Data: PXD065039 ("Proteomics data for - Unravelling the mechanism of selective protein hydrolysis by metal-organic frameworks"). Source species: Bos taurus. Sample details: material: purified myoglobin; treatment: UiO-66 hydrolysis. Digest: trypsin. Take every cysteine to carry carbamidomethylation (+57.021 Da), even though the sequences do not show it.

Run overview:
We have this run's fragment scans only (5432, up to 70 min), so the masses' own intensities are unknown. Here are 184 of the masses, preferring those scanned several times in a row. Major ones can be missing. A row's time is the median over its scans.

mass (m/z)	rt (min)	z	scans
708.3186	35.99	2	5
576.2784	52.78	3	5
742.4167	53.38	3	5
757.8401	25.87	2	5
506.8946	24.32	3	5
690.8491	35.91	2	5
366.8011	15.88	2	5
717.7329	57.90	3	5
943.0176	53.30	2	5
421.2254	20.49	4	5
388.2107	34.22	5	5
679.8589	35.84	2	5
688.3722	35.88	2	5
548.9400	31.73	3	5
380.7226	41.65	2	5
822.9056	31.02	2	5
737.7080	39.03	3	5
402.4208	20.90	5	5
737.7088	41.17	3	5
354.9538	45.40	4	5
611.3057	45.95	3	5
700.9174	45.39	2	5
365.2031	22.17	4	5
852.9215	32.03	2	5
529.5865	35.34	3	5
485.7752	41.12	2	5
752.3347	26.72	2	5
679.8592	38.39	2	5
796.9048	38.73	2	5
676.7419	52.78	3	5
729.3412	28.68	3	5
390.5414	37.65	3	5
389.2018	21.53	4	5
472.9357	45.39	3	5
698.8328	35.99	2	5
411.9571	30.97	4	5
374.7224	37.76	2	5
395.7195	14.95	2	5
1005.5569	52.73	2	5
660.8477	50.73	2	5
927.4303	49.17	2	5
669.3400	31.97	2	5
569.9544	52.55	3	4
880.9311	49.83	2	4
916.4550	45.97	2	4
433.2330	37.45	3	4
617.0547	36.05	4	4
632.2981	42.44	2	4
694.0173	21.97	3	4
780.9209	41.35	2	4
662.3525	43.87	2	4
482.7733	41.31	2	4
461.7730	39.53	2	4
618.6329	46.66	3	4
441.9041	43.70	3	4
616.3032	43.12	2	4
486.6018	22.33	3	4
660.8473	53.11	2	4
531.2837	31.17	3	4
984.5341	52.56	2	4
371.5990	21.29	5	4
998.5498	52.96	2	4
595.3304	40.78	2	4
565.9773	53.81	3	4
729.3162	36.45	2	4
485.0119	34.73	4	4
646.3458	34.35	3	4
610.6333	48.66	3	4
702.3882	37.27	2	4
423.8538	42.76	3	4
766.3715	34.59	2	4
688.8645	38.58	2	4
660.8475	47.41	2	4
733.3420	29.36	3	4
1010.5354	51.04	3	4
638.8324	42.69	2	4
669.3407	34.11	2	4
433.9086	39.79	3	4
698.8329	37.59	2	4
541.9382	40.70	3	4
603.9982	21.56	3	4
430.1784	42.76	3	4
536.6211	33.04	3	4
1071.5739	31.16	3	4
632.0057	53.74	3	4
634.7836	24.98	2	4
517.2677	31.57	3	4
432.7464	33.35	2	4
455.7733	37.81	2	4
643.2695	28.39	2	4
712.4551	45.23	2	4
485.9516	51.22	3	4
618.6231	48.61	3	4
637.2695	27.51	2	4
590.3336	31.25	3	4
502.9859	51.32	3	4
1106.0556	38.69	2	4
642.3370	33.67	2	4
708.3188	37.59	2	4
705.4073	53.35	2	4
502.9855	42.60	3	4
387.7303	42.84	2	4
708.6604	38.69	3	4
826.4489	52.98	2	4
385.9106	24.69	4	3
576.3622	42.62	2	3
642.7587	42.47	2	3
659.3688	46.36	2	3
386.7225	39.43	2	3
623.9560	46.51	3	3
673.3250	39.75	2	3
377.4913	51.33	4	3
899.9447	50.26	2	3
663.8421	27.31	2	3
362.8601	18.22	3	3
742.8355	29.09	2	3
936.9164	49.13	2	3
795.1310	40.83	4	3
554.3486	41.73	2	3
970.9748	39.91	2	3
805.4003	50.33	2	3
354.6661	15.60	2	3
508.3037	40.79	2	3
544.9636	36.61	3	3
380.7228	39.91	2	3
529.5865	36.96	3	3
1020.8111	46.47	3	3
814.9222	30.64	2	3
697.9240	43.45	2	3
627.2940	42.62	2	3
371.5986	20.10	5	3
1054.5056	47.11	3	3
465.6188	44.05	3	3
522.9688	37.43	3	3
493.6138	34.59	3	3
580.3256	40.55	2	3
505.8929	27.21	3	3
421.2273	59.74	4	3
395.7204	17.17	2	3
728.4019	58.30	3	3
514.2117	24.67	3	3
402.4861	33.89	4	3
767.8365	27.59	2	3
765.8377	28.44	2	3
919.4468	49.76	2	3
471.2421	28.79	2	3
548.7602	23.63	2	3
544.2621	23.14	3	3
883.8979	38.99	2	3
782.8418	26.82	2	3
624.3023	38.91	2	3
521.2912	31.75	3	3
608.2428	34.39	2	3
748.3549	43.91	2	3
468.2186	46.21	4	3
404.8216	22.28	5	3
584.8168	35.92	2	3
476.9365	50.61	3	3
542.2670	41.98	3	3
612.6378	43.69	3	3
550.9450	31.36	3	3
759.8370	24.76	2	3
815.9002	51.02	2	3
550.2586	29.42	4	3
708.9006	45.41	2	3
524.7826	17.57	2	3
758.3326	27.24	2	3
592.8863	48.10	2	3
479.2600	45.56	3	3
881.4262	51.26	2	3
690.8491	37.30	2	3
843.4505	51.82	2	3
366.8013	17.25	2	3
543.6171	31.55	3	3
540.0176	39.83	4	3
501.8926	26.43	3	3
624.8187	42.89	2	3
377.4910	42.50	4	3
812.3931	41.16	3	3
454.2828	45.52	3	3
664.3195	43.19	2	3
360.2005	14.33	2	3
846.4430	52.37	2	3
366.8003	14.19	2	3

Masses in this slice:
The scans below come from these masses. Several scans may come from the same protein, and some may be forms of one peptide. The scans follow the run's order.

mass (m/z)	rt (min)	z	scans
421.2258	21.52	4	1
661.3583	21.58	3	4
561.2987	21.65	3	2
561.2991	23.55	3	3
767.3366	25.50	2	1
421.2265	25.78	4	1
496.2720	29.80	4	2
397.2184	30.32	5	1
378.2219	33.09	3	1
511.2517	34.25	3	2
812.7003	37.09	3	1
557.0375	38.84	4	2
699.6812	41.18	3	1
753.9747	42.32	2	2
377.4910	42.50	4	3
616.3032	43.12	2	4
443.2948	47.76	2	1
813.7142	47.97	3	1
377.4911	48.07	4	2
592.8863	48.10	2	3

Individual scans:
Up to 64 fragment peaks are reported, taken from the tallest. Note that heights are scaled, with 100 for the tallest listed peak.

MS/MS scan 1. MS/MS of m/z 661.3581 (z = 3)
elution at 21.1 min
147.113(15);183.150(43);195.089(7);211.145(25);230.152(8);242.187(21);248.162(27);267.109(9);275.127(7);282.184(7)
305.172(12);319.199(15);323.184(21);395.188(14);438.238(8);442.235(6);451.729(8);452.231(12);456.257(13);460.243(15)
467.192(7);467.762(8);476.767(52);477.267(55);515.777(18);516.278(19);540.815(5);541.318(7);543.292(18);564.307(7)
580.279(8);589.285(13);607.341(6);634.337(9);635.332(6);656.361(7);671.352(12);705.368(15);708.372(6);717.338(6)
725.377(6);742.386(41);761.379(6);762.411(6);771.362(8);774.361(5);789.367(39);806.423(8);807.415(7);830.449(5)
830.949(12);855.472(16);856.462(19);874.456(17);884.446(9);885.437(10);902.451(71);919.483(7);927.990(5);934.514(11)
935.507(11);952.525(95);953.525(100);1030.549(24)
Proposed peptide: KGHHEAELKPLAQSHATK
Probability correct: 99%
Also possible: none in contention
Fragment annotation: {"y9 isotope": 953.53, "y9": 952.53, "b8": 902.45, "y9 2+ isotope": 477.27, "y9 2+": 476.77, "internal PL-CO": 183.15, "y7": 742.39, "b7": 789.37, "y2": 248.16, "internal PL": 211.15, "b9": 1030.55, "internal LK": 242.19, "b3": 323.18, "b9 2+ isotope": 516.28, "b9 2+": 515.78, "y5": 543.29, "a8": 874.46, "y8": 855.47, "b4": 460.24, "y3": 319.20, "y1": 147.11, "b7 2+": 395.19, "b5": 589.29, "y4": 456.26, "y6": 671.35, "b3-H2O": 305.17, "y9-NH3": 935.51, "y9-H2O": 934.51, "internal PLAQSH": 634.34, "internal HE": 267.11, "b8-H2O": 884.45, "b8 2+": 451.73, "b7-H2O": 771.36, "y9-H2O 2+": 467.76, "y2-H2O": 230.15, "b12 2+": 656.36, "internal HEAE": 467.19, "b10 2+": 564.31, "internal GH": 195.09, "internal HH": 275.13, "y10 2+ isotope": 541.32, "internal PLA": 282.18, "b4-H2O": 442.24, "y10 2+": 540.82, "y15 2+": 830.45}

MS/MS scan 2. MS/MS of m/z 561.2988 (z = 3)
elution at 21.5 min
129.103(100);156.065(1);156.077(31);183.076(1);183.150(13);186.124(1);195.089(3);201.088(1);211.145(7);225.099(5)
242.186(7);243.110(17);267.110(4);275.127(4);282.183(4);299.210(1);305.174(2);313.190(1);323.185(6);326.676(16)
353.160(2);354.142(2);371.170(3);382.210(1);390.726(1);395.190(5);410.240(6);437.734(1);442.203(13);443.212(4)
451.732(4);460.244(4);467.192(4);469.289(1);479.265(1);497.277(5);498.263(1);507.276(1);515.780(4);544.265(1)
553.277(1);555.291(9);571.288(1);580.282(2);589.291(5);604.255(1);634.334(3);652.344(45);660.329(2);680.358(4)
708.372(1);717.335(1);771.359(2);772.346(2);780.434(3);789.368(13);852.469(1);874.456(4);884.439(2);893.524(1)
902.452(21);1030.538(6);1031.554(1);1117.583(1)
Relative to scan 1, this peptide measures about 300.18 Da lighter. Shared peaks include that scan's b4, b5, b7, b7 2+, b8, b8 2+, b9 and b9 2+. Shifted by that mass: scan 1's y4 to 156.08 (y1 here), y5 to 243.11 (y2 here), y6 to 371.17 (y3 here), y7 to 442.20 (y4 here), y8 to 555.29 (y5 here).
Proposed peptide: KGHHEAELKPLAQSH
Probability correct: 99%
Also possible: none in contention
Fragment annotation: {"y6": 652.34, "y1": 156.08, "b8": 902.45, "y2": 243.11, "y6 2+": 326.68, "b7": 789.37, "y4": 442.20, "internal PL-CO": 183.15, "y5": 555.29, "internal LK": 242.19, "internal PL": 211.15, "b3": 323.19, "internal PLAQ": 410.24, "b9": 1030.54, "internal PLAQS": 497.28, "b7 2+": 395.19, "y2-H2O": 225.10, "b5": 589.29, "b4-NH3": 443.21, "a8": 874.46, "internal HH": 275.13, "b9 2+": 515.78, "b8 2+": 451.73, "internal PLA": 282.18, "y12 2+": 680.36, "internal HEAE": 467.19, "b4": 460.24, "internal HE": 267.11, "y7": 780.43, "internal GH": 195.09, "y3": 371.17, "y6-H2O": 634.33, "b8-H2O": 884.44, "b3-H2O": 305.17, "b7-H2O": 771.36, "b6": 660.33, "y3-NH3": 354.14, "b7-NH3": 772.35, "y3-H2O": 353.16, "b2": 186.12, "y7 2+": 390.73, "y7-NH3 2+": 382.21, "y8": 893.52, "internal EA": 201.09, "internal LAQ": 313.19, "internal EA-H2O": 183.08}

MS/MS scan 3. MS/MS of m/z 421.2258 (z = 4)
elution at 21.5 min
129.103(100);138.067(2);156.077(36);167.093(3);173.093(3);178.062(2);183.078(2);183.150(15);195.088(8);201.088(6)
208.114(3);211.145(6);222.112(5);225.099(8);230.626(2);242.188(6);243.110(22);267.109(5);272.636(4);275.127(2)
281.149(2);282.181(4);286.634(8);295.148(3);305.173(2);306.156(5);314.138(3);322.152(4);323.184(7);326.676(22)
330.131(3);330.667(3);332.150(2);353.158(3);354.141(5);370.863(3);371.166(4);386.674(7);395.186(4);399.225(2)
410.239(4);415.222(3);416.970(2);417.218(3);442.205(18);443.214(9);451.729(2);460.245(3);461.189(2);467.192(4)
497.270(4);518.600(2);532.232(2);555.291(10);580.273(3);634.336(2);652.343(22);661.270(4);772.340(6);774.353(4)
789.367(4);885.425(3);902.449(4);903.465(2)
The same neutral mass as scan 2, at another charge and at about the same time. Recurring here: that scan's b8 2+, y1, y2, y3, y4, y5, y6 and y6 2+.
Proposed peptide: KGHHEAELKPLAQSH
Probability correct: 99%
Also possible: none in contention
Fragment annotation: {"y1": 156.08, "y2": 243.11, "y6": 652.34, "y6 2+": 326.68, "y4": 442.21, "internal PL-CO": 183.15, "y5": 555.29, "b4-NH3": 443.21, "b5-NH3 2+": 286.63, "y2-H2O": 225.10, "internal GH": 195.09, "b3": 323.18, "b7-NH3 2+": 386.67, "internal PL": 211.15, "b7-NH3": 772.34, "internal EA": 201.09, "internal LK": 242.19, "y3-NH3": 354.14, "b3-NH3": 306.16, "b4-NH3 2+": 222.11, "internal HE": 267.11, "b6-NH3 2+": 322.15, "internal HEAE": 467.19, "b7 2+": 395.19, "b8": 902.45, "internal PLA": 282.18, "internal PLAQS": 497.27, "b7": 789.37, "y3": 371.17, "internal PLAQ": 410.24, "y3-H2O": 353.16, "prec-NH3 4+ isotope": 417.22, "b6 2+": 330.67, "b4": 460.25, "b8-NH3": 885.43, "b5 2+": 295.15, "internal GH-CO": 167.09, "internal EAE": 330.13, "internal EA-CO": 173.09, "b3-H2O": 305.17, "prec-NH3 4+": 416.97, "internal EA-H2O": 183.08, "b4 2+": 230.63, "b8 2+": 451.73, "internal GHHE": 461.19, "internal HH": 275.13, "y14 3+": 518.60, "internal GHH": 332.15, "y6-H2O": 634.34, "y1-H2O": 138.07}

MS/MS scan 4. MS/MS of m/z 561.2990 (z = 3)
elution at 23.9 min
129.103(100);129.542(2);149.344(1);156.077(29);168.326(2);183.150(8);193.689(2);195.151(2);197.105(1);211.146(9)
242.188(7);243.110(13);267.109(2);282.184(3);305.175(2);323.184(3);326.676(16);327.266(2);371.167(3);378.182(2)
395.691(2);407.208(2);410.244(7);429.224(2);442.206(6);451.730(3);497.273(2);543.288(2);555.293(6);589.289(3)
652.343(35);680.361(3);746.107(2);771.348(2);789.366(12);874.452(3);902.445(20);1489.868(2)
Same precursor as scan 2, but 2 min later. Shared peaks include scan 2's y1, y2, y3, y4, y5, y6, y6 2+ and y12 2+.
Proposed peptide: KGHHEAELKPLAQSH
Probability correct: 99%
Also possible: none in contention
Fragment annotation: {"y6": 652.34, "y1": 156.08, "b8": 902.45, "y6 2+": 326.68, "y2": 243.11, "b7": 789.37, "internal PL": 211.15, "internal PL-CO": 183.15, "internal LK": 242.19, "internal PLAQ": 410.24, "y4": 442.21, "y5": 555.29, "b3": 323.18, "b5": 589.29, "b8 2+": 451.73, "a8": 874.45, "y3": 371.17, "y12 2+": 680.36, "internal PLA": 282.18, "internal PLAQS": 497.27, "internal HE": 267.11, "b3-H2O": 305.18, "b7-H2O": 771.35}

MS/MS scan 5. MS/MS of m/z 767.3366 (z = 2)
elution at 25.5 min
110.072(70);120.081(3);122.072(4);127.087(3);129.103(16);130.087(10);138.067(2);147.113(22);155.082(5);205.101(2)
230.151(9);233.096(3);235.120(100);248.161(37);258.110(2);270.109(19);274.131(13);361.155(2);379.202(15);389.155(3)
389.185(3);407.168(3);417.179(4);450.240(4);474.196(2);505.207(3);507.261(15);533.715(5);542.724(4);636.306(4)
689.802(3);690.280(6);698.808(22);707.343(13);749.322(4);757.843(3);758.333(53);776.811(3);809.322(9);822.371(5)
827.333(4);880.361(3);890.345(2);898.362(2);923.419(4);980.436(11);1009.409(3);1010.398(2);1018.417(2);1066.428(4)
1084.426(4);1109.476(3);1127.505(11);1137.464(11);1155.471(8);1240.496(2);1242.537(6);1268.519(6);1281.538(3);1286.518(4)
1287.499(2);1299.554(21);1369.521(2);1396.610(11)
Proposed peptide: HPSDFGADAQ[+0.9840]AAMSK
Probability correct: 99%
Also possible: none in contention
Fragment annotation: {"b2": 235.12, "Imm-H": 110.07, "prec-H2O 2+": 758.33, "y14 2+": 698.81, "y1": 147.11, "y13": 1299.55, "y1-H2O": 129.10, "y5": 507.26, "y7": 707.34, "y14": 1396.61, "y1-NH3": 130.09, "b8-H2O": 809.32, "y8": 822.37, "b8": 827.33, "y6": 636.31, "b10-H2O": 1009.41, "y14-H2O 2+": 689.80, "b9-H2O": 880.36, "Imm-F": 120.08, "b10-H2O 2+": 505.21, "y13-H2O": 1281.54, "internal AAMS": 361.16, "b10-NH3": 1010.40, "internal ADA": 258.11}

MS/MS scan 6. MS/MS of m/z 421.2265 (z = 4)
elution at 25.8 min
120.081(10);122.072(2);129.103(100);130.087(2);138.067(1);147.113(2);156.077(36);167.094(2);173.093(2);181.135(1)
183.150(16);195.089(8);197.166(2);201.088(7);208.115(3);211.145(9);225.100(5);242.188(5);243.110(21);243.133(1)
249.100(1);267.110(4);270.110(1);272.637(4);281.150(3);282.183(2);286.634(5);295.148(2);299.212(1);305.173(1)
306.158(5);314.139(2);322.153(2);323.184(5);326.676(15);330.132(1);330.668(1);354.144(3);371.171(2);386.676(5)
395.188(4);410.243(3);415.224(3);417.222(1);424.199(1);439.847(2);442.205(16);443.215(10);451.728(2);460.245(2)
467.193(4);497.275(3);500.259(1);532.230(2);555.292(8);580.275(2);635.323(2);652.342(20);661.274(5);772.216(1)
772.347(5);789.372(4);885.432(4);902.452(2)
The same neutral mass as scan 4, at another charge, but 2 min later. The peaks in common include scan 4's b8 2+, y1, y2, y3, y4, y5, y6 and y6 2+.
Proposed peptide: KGHHEAELKPLAQSH
Probability correct: 99%
Also possible: none in contention
Fragment annotation: {"y1": 156.08, "y2": 243.11, "y6": 652.34, "y4": 442.21, "internal PL-CO": 183.15, "y6 2+": 326.68, "b4-NH3": 443.22, "internal PL": 211.15, "y5": 555.29, "internal GH": 195.09, "internal EA": 201.09, "b5-NH3 2+": 286.63, "b7-NH3": 772.35, "b3-NH3": 306.16, "b3": 323.18, "y2-H2O": 225.10, "internal LK": 242.19, "b7-NH3 2+": 386.68, "internal HE": 267.11, "b7": 789.37, "b7 2+": 395.19, "internal HEAE": 467.19, "b8-NH3": 885.43, "internal PLAQ": 410.24, "y3-NH3": 354.14, "internal PLAQS": 497.28, "internal EA-CO": 173.09, "internal GH-CO": 167.09, "y3": 371.17, "b6-NH3 2+": 322.15, "internal PLA": 282.18, "b8 2+": 451.73, "b8": 902.45, "b4": 460.25, "y6-NH3": 635.32, "b5 2+": 295.15, "internal HE-H2O": 249.10, "internal EAE": 330.13, "y1-H2O": 138.07, "internal EL": 243.13, "b6 2+": 330.67, "b3-H2O": 305.17, "y4-H2O": 424.20}

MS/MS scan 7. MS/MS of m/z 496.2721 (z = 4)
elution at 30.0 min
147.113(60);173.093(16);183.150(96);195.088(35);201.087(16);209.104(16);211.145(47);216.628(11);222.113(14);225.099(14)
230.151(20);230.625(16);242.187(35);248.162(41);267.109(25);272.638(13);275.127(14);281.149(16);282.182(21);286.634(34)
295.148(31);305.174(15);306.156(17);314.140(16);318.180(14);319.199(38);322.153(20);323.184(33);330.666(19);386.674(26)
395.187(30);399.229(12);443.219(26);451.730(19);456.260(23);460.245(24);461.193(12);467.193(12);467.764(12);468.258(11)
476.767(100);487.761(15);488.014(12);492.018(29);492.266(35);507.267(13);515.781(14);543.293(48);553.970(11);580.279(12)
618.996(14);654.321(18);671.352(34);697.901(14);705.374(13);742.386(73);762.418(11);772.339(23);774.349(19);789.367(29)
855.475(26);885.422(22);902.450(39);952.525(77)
The same neutral mass as scan 1, in a different charge state, but 9 min later. The peaks in common include scan 1's y3, y4, y5, y6, y7, y8, y9 and y9 2+.
Proposed peptide: KGHHEAELKPLAQSHATK
Probability correct: 99%
Also possible: none in contention
Fragment annotation: {"y9 2+": 476.77, "internal PL-CO": 183.15, "y9": 952.53, "y7": 742.39, "y1": 147.11, "y5": 543.29, "internal PL": 211.15, "y2": 248.16, "b8": 902.45, "y3": 319.20, "internal GH": 195.09, "prec-NH3 4+ isotope": 492.27, "internal LK": 242.19, "b5-NH3 2+": 286.63, "y6": 671.35, "b3": 323.18, "b5 2+": 295.15, "b7 2+": 395.19, "prec-NH3 4+": 492.02, "b7": 789.37, "y8": 855.48, "b7-NH3 2+": 386.67, "b4-NH3": 443.22, "internal HE": 267.11, "b4": 460.25, "y4": 456.26, "b7-NH3": 772.34, "b8-NH3": 885.42, "internal PLA": 282.18, "b6-NH3 2+": 322.15, "y2-H2O": 230.15, "b6 2+": 330.67, "b8 2+": 451.73, "y6-NH3": 654.32, "b3-NH3": 306.16, "internal EA": 201.09, "b4 2+": 230.63, "internal HA": 209.10, "internal AT": 173.09, "b3-H2O": 305.17, "b9 2+": 515.78, "internal HH": 275.13, "internal SH": 225.10, "b4-NH3 2+": 222.11, "y9 3+": 318.18, "b9-NH3 2+": 507.27, "y9-H2O 2+": 467.76, "internal GHHE": 461.19, "internal HEAE": 467.19, "y9-NH3 2+": 468.26, "y15 3+": 553.97}

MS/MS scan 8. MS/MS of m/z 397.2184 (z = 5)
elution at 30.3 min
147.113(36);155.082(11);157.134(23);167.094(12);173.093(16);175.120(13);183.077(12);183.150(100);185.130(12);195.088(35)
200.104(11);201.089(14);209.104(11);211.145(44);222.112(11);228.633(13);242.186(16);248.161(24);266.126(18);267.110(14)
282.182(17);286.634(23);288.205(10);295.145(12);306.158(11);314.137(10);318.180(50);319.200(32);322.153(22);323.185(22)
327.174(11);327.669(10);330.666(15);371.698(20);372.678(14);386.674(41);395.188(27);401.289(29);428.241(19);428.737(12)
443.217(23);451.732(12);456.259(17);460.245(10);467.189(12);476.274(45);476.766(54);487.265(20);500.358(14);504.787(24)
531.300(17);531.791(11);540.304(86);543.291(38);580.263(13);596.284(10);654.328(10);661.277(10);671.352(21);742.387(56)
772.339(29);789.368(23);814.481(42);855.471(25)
Same neutral mass as scan 1, at another charge, but 9 min later. The peaks in common include that scan's y2, y3, y4, y5, y6, y7, y8 and y9 2+.
Proposed peptide: KGHHEAELKPLAQSHATK
Probability correct: 99%
Also possible: none in contention
Fragment annotation: {"internal PL-CO": 183.15, "y7": 742.39, "y9 2+": 476.77, "y9 3+": 318.18, "internal PL": 211.15, "b7-NH3 2+": 386.67, "y5": 543.29, "y1": 147.11, "internal GH": 195.09, "y3": 319.20, "b7-NH3": 772.34, "b7 2+": 395.19, "y8": 855.47, "y2": 248.16, "b7": 789.37, "b5-NH3 2+": 286.63, "internal LA-CO": 157.13, "b4-NH3": 443.22, "b3": 323.19, "b6-NH3 2+": 322.15, "y6": 671.35, "y7 2+": 371.70, "y8 2+": 428.24, "internal PLA": 282.18, "y4": 456.26, "internal LK": 242.19, "internal AT": 173.09, "b6 2+": 330.67, "internal HE": 267.11, "internal EA": 201.09, "y4 2+": 228.63, "internal EA-H2O": 183.08, "internal HEAE": 467.19, "internal GH-CO": 167.09, "b5 2+": 295.15, "b8 2+": 451.73, "internal LA": 185.13, "internal AQ": 200.10, "b4-NH3 2+": 222.11, "y6-H2O 2+": 327.17, "internal AT-H2O": 155.08, "b3-NH3": 306.16, "internal HA": 209.10, "b4": 460.25, "y6-NH3 2+": 327.67, "y6-NH3": 654.33}

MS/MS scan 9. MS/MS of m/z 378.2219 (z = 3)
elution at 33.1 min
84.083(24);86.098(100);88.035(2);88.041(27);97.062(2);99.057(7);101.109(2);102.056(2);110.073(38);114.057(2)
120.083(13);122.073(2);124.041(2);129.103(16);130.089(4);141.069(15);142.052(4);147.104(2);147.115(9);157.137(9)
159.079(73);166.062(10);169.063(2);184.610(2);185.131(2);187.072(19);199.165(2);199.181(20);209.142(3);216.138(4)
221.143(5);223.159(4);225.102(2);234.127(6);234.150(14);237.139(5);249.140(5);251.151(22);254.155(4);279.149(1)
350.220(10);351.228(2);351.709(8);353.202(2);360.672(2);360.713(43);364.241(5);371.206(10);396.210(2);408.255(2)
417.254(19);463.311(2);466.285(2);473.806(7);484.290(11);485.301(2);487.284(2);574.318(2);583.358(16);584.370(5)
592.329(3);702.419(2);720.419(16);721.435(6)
Proposed peptide: DAIIHVLHSK
Probability correct: 99%
Also possible: none in contention
Fragment annotation: {"Imm-L/I": 86.10, "a2": 159.08, "y6 2+": 360.71, "Imm-H": 110.07, "Imm-D": 88.04, "Imm-K-NH3": 84.08, "internal IH": 251.15, "b2": 187.07, "y7 2+": 417.25, "y1-H2O": 129.10, "y5": 583.36, "y6": 720.42, "y4": 484.29, "internal IHV": 350.22, "y3": 371.21, "y1": 147.12, "y6-H2O 2+": 351.71, "y1-NH3": 130.09, "y2-H2O": 216.14, "b2-H2O": 169.06, "internal AI": 185.13, "y4-H2O": 466.29, "Imm-K": 101.11}

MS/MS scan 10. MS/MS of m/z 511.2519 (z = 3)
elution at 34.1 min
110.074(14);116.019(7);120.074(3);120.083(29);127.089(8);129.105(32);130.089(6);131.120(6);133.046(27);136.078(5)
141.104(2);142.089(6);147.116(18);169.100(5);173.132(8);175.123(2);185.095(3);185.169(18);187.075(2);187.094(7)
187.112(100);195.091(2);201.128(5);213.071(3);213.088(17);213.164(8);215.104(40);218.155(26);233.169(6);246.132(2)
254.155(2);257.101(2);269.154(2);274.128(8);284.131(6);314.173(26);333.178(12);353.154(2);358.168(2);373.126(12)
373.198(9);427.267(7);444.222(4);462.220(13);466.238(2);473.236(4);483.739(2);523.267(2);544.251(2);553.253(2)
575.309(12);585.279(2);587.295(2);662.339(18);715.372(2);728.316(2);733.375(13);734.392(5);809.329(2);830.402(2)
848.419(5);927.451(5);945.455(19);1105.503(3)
Proposed peptide: DVVICPDASLEDAK
Probability correct: 99%
Also possible: none in contention
Fragment annotation: {"a2": 187.11, "b2": 215.10, "y2": 218.16, "b3": 314.17, "y9": 945.46, "y6": 662.34, "y1": 147.12, "y7": 733.38, "y4": 462.22, "y5": 575.31, "y3": 333.18, "y1-NH3": 130.09, "y2-NH3": 201.13, "y8": 848.42, "y9-H2O": 927.45, "y9 2+": 473.24, "y10": 1105.50, "y7-H2O": 715.37, "y10 2+": 553.25, "y10-H2O 2+": 544.25, "y8-H2O": 830.40, "b5": 587.30}

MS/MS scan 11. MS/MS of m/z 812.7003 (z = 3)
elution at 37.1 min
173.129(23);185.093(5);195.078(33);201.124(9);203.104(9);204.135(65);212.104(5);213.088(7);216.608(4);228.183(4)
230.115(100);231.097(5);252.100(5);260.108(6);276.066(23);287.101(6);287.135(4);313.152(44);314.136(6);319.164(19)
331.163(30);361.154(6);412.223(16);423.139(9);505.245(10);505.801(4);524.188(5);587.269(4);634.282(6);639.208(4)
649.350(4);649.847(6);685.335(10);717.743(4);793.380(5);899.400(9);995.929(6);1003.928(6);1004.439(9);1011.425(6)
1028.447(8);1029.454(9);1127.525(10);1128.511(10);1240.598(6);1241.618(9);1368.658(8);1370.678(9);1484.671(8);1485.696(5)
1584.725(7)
Proposed peptide: TQTVCN[+0.9840]FTDGALVQ[+0.9840]HQEWDGK
Probability correct: 70%
Also possible: TQTVCN[+0.9840]FTDGALVQHQ[+0.9840]EWDGK, probability 15%; another sequence or form, probability 15%
Fragment annotation, taking the likeliest candidate: {"b2": 230.12, "y2": 204.14, "b3-H2O": 313.15, "b3": 331.16, "internal CN[+0.9840]": 276.07, "internal TV-CO": 173.13, "y3": 319.16, "b4-H2O": 412.22, "y4": 505.25, "y9": 1127.53, "y8 isotope": 1029.45, "y7": 899.40, "internal TV": 201.12, "y8": 1028.45, "y12": 1368.66, "b2-NH3": 213.09, "y14": 1584.73, "y5": 634.28, "y8-NH3": 1011.43, "b3-NH3": 314.14, "internal TVC": 361.15, "y10": 1240.60, "internal VC": 260.11, "y17 2+": 1003.93, "b2-H2O": 212.10}

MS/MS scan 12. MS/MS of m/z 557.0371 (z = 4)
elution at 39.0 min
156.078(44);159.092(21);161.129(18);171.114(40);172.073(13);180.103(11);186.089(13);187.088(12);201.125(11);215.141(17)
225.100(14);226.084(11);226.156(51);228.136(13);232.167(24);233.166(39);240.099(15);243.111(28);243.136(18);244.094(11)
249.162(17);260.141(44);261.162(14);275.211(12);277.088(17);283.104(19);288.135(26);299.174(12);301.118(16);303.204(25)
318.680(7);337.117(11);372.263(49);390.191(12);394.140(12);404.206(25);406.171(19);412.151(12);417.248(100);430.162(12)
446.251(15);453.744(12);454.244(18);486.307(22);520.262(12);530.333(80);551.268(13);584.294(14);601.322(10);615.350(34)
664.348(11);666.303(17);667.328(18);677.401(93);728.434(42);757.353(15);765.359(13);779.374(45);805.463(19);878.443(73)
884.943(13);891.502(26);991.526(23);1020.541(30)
Proposed peptide: GITWKEETLM[+15.9949]EYLENPKK
Probability correct: 99%
Also possible: none in contention
Fragment annotation: {"y3": 372.26, "y6": 728.43, "b2": 171.11, "y5": 615.35, "y8": 1020.54, "y7": 891.50, "y4": 486.31, "Imm-W": 159.09, "y7 2+": 446.25, "y9 2+": 584.29, "y5-H2O 2+": 299.17, "y2": 275.21}

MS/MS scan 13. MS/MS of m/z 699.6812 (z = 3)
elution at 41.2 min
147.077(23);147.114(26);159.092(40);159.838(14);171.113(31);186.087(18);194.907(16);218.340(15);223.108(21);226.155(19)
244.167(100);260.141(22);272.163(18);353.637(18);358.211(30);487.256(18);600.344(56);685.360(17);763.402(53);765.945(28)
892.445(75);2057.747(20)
Relative to scan 12, the neutral mass is about 128.10 Da lighter. Recurring here: scan 12's b2. Shifted by that mass: scan 12's y2 to 147.11 (y1 here), y3 to 244.17 (y2 here), y4 to 358.21 (y3 here), y5 to 487.26 (y4 here), y6 to 600.34 (y5 here).
Proposed peptide: GITWKEETLM[+15.9949]EYLENPK
Probability correct: 90%
Also possible: GITW[+15.9949]KEETLMEYLENPK, probability 5%
Fragment annotation, taking the likeliest candidate: {"y2": 244.17, "y7": 892.45, "y5": 600.34, "y6": 763.40, "Imm-W": 159.09, "b2": 171.11, "y3": 358.21, "y1": 147.11, "y2-H2O": 226.16, "b3": 272.16, "y4": 487.26}

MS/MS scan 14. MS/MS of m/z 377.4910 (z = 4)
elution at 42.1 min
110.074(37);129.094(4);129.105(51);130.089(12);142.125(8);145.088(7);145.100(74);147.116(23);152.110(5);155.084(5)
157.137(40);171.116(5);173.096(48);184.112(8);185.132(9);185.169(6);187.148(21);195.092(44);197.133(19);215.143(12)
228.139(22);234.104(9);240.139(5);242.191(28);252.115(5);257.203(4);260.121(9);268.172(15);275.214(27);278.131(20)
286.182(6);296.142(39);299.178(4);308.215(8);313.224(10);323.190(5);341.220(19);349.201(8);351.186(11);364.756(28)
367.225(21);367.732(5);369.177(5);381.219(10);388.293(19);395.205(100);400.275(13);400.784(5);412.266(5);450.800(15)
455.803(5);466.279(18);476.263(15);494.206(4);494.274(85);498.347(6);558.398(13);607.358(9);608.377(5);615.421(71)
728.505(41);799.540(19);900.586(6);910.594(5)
Proposed peptide: HGTVVLTALGGILKK
Probability correct: 99%
Also possible: none in contention
Fragment annotation: {"b4": 395.21, "b5": 494.27, "y6": 615.42, "y7": 728.51, "Imm-H": 110.07, "y7 2+": 364.76, "y1": 147.12, "internal LGGI": 341.22, "y8": 799.54, "y3": 388.29, "a5": 466.28, "y9 2+": 450.80, "b5-H2O": 476.26, "y8 2+": 400.28, "y5": 558.40, "b8-H2O 2+": 381.22, "b6": 607.36, "y6 2+": 308.22, "y9": 900.59}

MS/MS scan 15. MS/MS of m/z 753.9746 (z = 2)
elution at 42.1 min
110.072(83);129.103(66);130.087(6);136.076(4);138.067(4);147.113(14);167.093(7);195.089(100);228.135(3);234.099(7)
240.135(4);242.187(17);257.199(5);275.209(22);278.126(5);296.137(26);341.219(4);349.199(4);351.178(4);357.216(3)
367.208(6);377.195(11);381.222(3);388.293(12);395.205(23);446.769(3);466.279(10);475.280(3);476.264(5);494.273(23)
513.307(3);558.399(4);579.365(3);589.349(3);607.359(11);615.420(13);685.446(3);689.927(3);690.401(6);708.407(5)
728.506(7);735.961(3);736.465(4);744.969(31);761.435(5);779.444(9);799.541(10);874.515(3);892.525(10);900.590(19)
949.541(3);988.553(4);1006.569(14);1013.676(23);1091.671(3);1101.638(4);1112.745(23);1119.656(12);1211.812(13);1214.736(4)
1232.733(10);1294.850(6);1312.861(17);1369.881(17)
Same neutral mass as scan 14, at another charge and at about the same time. The peaks in common include scan 14's b6, y1, y3, y5, y6, y7, y8 and y9.
Proposed peptide: HGTVVLTALGGILKK
Probability correct: 99%
Also possible: none in contention
Fragment annotation: {"b2": 195.09, "Imm-H": 110.07, "y1-H2O": 129.10, "prec-H2O 2+": 744.97, "b3": 296.14, "y10": 1013.68, "b5": 494.27, "b4": 395.21, "y11": 1112.75, "y2": 275.21, "y9": 900.59, "y14": 1369.88, "internal LK": 242.19, "y13": 1312.86, "y1": 147.11, "b11": 1006.57, "y12": 1211.81, "y6": 615.42, "b12": 1119.66, "y3": 388.29, "b4-H2O": 377.20, "b6": 607.36, "y8": 799.54, "a5": 466.28, "b13": 1232.73, "b9": 892.53, "b8": 779.44, "y7": 728.51, "a2": 167.09, "a4": 367.21, "y1-NH3": 130.09, "y13-H2O": 1294.85, "b7-H2O": 690.40, "b7": 708.41, "b8-H2O": 761.44, "b5-H2O": 476.26, "y2-H2O": 257.20, "b3-H2O": 278.13, "b12-H2O": 1101.64, "internal LGGI": 341.22, "b11-H2O": 988.55, "y5": 558.40, "b13-H2O": 1214.74, "a6": 579.37, "internal LGG": 228.14, "b10": 949.54, "y14 2+": 685.45, "b6-H2O": 589.35, "b9 2+": 446.77, "b10 2+": 475.28, "b8-H2O 2+": 381.22, "internal GTVV": 357.22, "b9-H2O": 874.52}

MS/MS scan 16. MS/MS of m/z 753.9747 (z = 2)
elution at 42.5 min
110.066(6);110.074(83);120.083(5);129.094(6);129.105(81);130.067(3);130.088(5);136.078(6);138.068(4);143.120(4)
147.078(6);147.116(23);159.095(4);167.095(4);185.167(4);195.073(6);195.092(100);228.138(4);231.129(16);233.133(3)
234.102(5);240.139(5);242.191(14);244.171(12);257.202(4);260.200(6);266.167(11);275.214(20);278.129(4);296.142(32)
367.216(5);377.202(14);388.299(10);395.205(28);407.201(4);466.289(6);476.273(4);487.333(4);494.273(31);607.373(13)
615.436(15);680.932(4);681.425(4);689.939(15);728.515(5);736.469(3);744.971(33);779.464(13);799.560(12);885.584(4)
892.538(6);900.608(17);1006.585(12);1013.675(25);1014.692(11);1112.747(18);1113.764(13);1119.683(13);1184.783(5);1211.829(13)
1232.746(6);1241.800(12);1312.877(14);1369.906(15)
The same neutral mass as scan 14, at another charge and at about the same time. The peaks in common include scan 14's b4, b5, b6, y1, y3, y6 and y7.
Proposed peptide: HGTVVLTALGGILKK
Probability correct: 99%
Also possible: none in contention
Fragment annotation: {"b2": 195.09, "Imm-H": 110.07, "y1-H2O": 129.11, "prec-H2O 2+": 744.97, "b3": 296.14, "b5": 494.27, "b4": 395.21, "y10": 1013.68, "y1": 147.12, "y2": 275.21, "y11": 1112.75, "y9": 900.61, "y14": 1369.91, "y6": 615.44, "b4-H2O": 377.20, "y13": 1312.88, "b6": 607.37, "b12": 1119.68, "y12": 1211.83, "b8": 779.46, "b11": 1006.59, "y8": 799.56, "y3": 388.30, "b13": 1232.75, "b9": 892.54, "y1-NH3": 130.09, "y7": 728.52, "a4": 367.22, "b3-H2O": 278.13, "b14 2+": 680.93, "internal LGG": 228.14, "b5-H2O": 476.27, "a2": 167.10, "y2-H2O": 257.20}

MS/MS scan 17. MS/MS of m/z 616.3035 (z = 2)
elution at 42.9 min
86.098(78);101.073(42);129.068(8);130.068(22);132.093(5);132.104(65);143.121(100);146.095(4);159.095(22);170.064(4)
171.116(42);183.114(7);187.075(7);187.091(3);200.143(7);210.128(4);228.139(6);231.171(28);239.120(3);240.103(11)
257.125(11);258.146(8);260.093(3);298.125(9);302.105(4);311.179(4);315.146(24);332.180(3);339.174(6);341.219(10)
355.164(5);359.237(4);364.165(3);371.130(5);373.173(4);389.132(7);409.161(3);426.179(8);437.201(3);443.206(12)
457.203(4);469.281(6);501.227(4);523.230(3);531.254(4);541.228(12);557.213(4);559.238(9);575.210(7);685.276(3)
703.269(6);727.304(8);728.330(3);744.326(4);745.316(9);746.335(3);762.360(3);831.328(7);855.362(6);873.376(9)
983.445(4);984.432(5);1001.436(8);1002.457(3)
Proposed peptide: GLSDGEWQQVL
Probability correct: 99%
Also possible: none in contention
Fragment annotation: {"a2": 143.12, "Imm-L/I": 86.10, "y1": 132.10, "b2": 171.12, "y2": 231.17, "internal WQ": 315.15, "internal WQQ": 443.21, "b6-H2O": 541.23, "internal QQ": 257.13, "y3-H2O": 341.22, "b7": 745.32, "b6": 559.24, "b8": 873.38, "b3": 258.15, "b7-H2O": 727.30, "b9": 1001.44, "internal SDGE": 389.13, "b8-H2O": 855.36, "y4-H2O": 469.28, "b4-H2O": 355.16, "b4": 373.17}

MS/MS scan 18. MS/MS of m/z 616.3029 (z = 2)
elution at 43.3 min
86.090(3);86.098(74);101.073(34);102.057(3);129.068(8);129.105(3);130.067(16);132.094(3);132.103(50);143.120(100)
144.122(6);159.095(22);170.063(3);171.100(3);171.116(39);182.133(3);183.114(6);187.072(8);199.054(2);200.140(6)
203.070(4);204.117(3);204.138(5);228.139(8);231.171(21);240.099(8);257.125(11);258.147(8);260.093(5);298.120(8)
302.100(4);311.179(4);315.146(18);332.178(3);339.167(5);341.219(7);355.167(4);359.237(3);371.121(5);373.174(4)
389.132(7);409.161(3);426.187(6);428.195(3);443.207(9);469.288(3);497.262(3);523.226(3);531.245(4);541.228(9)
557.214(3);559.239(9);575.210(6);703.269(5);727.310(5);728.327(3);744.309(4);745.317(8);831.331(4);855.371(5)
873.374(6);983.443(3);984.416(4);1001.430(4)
The same precursor as scan 17 and at about the same time. The peaks in common include scan 17's b3, b4, b6, b7, b8, b9, y1 and y2.
Proposed peptide: GLSDGEWQQVL
Probability correct: 99%
Also possible: none in contention
Fragment annotation: {"a2": 143.12, "Imm-L/I": 86.10, "y1": 132.10, "b2": 171.12, "Imm-W": 159.10, "y2": 231.17, "internal WQ": 315.15, "internal QQ": 257.13, "b6-H2O": 541.23, "b6": 559.24, "internal WQQ": 443.21, "b3": 258.15, "b7": 745.32, "internal GE": 187.07, "y3-H2O": 341.22, "internal SDGE": 389.13, "a2 isotope": 144.12, "b8": 873.37, "b7-H2O": 727.31, "b8-H2O": 855.37, "b4": 373.17, "b9": 1001.43, "internal DGE": 302.10, "b9-NH3": 984.42, "b4-H2O": 355.17, "a6": 531.25}

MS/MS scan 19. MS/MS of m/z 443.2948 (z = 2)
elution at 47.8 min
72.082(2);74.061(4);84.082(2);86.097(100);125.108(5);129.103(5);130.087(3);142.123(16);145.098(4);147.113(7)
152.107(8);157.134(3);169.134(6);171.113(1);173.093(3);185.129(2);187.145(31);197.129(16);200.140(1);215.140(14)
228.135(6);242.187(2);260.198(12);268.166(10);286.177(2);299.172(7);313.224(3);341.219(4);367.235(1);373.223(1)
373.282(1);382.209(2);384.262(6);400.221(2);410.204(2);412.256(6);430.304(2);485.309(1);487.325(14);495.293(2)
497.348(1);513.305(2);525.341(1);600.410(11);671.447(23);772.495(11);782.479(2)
Proposed peptide: LTALGGILK
Probability correct: 99%
Also possible: none in contention
Fragment annotation: {"Imm-L/I": 86.10, "a2": 187.15, "y7": 671.45, "b2-H2O": 197.13, "b2": 215.14, "y5": 487.33, "y2": 260.20, "y8": 772.50, "y6": 600.41, "b3-H2O": 268.17, "y1": 147.11, "internal ALGG": 299.17, "internal LGG": 228.14, "y1-H2O": 129.10, "internal TA-CO": 145.10, "internal LGGI": 341.22, "Imm-T": 74.06, "internal TA": 173.09, "internal AL-CO": 157.13, "y1-NH3": 130.09, "y4": 430.30, "Imm-K-NH3": 84.08, "y2-H2O": 242.19, "b6": 513.31, "b6-H2O": 495.29, "internal AL": 185.13, "b3": 286.18, "y3": 373.28, "a6": 485.31, "internal LG": 171.11}

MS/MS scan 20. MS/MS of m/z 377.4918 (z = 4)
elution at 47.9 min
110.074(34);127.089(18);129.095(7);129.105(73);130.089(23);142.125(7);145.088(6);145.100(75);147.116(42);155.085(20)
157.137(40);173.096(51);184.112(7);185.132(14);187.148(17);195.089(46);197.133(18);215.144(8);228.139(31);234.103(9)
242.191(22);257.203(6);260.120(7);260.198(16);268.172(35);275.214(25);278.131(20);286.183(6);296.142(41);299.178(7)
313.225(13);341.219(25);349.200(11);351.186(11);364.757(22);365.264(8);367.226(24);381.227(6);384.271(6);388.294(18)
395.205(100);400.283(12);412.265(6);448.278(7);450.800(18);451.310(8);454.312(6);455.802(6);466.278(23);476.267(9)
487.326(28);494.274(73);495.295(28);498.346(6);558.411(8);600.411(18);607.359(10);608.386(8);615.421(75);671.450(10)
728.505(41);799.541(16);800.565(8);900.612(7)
The same precursor as scan 14, but 6 min later. The peaks in common include scan 14's b5, b6, y3, y6, y7, y7 2+, y8 and y9 2+.
Proposed peptide: HGTVVLTALGGILKK
Probability correct: 99%
Also possible: none in contention
Fragment annotation: {"b4": 395.21, "y6": 615.42, "b5": 494.27, "b2": 195.09, "y7": 728.51, "Imm-H": 110.07, "internal LGGI": 341.22, "b10-H2O 2+": 466.28, "y1-NH3": 130.09, "y7 2+": 364.76, "y9 2+": 450.80, "y3": 388.29, "y8": 799.54, "b6": 607.36, "b5-H2O": 476.27}

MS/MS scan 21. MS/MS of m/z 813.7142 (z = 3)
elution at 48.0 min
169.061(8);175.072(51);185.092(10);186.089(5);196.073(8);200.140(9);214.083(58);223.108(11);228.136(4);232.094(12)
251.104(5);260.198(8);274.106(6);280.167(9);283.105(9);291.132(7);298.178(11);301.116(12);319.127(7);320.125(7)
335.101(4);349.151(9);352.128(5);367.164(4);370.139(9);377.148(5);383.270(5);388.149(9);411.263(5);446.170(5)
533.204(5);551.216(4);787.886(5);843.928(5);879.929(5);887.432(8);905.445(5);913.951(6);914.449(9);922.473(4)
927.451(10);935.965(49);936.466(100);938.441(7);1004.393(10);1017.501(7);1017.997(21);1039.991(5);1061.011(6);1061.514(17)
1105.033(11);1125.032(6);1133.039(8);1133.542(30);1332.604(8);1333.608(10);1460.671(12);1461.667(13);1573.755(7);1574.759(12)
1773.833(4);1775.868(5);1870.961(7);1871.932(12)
Proposed peptide: no confident match

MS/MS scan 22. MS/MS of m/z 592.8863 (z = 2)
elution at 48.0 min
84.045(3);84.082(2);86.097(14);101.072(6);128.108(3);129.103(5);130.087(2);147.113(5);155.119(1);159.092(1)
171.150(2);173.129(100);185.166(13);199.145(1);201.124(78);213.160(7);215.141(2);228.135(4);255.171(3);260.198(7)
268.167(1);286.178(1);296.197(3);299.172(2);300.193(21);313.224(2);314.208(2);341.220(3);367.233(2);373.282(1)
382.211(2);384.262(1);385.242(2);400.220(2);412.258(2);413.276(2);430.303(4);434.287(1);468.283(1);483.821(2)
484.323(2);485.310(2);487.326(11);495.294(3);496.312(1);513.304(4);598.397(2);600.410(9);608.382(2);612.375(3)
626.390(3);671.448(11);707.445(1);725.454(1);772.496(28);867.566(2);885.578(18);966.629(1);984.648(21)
Relative to scan 19, this peptide measures about 299.18 Da heavier. The peaks in common include that scan's y1, y2, y3, y4, y5, y6, y7 and y8.
Proposed peptide: TVVLTALGGILK
Probability correct: 99%
Also possible: none in contention
Fragment annotation: {"a2": 173.13, "b2": 201.12, "y8": 772.50, "b3": 300.19, "y10": 984.65, "y9": 885.58, "Imm-L/I": 86.10, "internal VL-CO": 185.17, "y5": 487.33, "y7": 671.45, "y6": 600.41, "y2": 260.20, "internal VL": 213.16, "y1-H2O": 129.10, "y1": 147.11, "y4": 430.30, "internal LGG": 228.14, "internal LGGI": 341.22, "internal VLT-H2O": 296.20, "y1-NH3": 130.09, "internal LT": 215.14, "internal VLT": 314.21, "internal ALGG": 299.17, "y10-H2O 2+ isotope": 484.32, "Imm-K-NH3": 84.08, "y10-H2O 2+": 483.82, "y9-H2O": 867.57, "b4": 413.28, "internal VV-CO": 171.15, "internal LTA-H2O": 268.17, "y9-H2O 2+": 434.29, "internal VV": 199.15, "y3": 373.28, "y10-H2O": 966.63, "internal LTA": 286.18, "b5-H2O": 496.31}

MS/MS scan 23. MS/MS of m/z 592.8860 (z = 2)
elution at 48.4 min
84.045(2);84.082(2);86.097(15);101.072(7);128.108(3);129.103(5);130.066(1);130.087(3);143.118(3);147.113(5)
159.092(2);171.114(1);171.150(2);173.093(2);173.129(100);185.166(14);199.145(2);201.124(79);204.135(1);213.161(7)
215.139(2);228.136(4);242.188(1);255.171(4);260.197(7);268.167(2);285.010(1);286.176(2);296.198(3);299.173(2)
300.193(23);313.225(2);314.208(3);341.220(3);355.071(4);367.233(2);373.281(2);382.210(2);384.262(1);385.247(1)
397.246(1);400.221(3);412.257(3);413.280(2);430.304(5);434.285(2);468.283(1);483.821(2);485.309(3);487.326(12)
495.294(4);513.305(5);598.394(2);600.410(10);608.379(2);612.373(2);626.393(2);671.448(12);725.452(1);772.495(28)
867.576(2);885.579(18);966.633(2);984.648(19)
Same precursor as scan 22 and at about the same time. Shared peaks include scan 22's y3, y4, y5, y6, y7, y8, y9 and y10.
Proposed peptide: TVVLTALGGILK
Probability correct: 99%
Also possible: none in contention
Fragment annotation: {"a2": 173.13, "b2": 201.12, "y8": 772.50, "b3": 300.19, "y10": 984.65, "y9": 885.58, "Imm-L/I": 86.10, "internal VL-CO": 185.17, "y5": 487.33, "y7": 671.45, "y6": 600.41, "y2": 260.20, "internal VL": 213.16, "y1": 147.11, "y1-H2O": 129.10, "y4": 430.30, "internal LGG": 228.14, "internal LGGI": 341.22, "internal VLT-H2O": 296.20, "internal VLT": 314.21, "internal LG-CO": 143.12, "y1-NH3": 130.09, "internal LT": 215.14, "Imm-K-NH3": 84.08, "y10-H2O 2+": 483.82, "internal VV": 199.15, "y9-H2O": 867.58, "internal LTA-H2O": 268.17, "y9-H2O 2+": 434.29, "internal TA": 173.09, "b4": 413.28, "internal ALGG": 299.17, "y3": 373.28, "internal VV-CO": 171.15, "y10-H2O": 966.63, "internal LTA": 286.18, "internal LG": 171.11, "y2-H2O": 242.19, "internal VLTA": 385.25}

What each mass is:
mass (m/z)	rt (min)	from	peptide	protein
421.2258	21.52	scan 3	KGHHEAELKPLAQSH	-
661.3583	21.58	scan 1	KGHHEAELKPLAQSHATK	-
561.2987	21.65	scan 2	KGHHEAELKPLAQSH	-
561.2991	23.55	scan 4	KGHHEAELKPLAQSH	-
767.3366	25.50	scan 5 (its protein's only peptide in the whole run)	HPSDFGADAQ[+0.9840]AAMSK	MB (rests on one peptide)
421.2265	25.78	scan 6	KGHHEAELKPLAQSH	-
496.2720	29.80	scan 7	KGHHEAELKPLAQSHATK	-
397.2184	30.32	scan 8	KGHHEAELKPLAQSHATK	-
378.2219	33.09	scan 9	DAIIHVLHSK	-
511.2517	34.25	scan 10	DVVICPDASLEDAK	-
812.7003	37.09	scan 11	TQTVCN[+0.9840]FTDGALVQ[+0.9840]HQEWDGK (site uncertain)	-
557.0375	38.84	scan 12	GITWKEETLM[+15.9949]EYLENPKK	-
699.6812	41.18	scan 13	GITWKEETLM[+15.9949]EYLENPK (site uncertain)	-
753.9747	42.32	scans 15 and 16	HGTVVLTALGGILKK	-
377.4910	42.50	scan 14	HGTVVLTALGGILKK	-
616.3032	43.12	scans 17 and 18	GLSDGEWQQVL	-
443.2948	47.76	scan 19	LTALGGILK	-
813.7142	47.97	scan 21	unknown	-
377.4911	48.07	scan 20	HGTVVLTALGGILKK	-
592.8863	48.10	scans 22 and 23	TVVLTALGGILK	-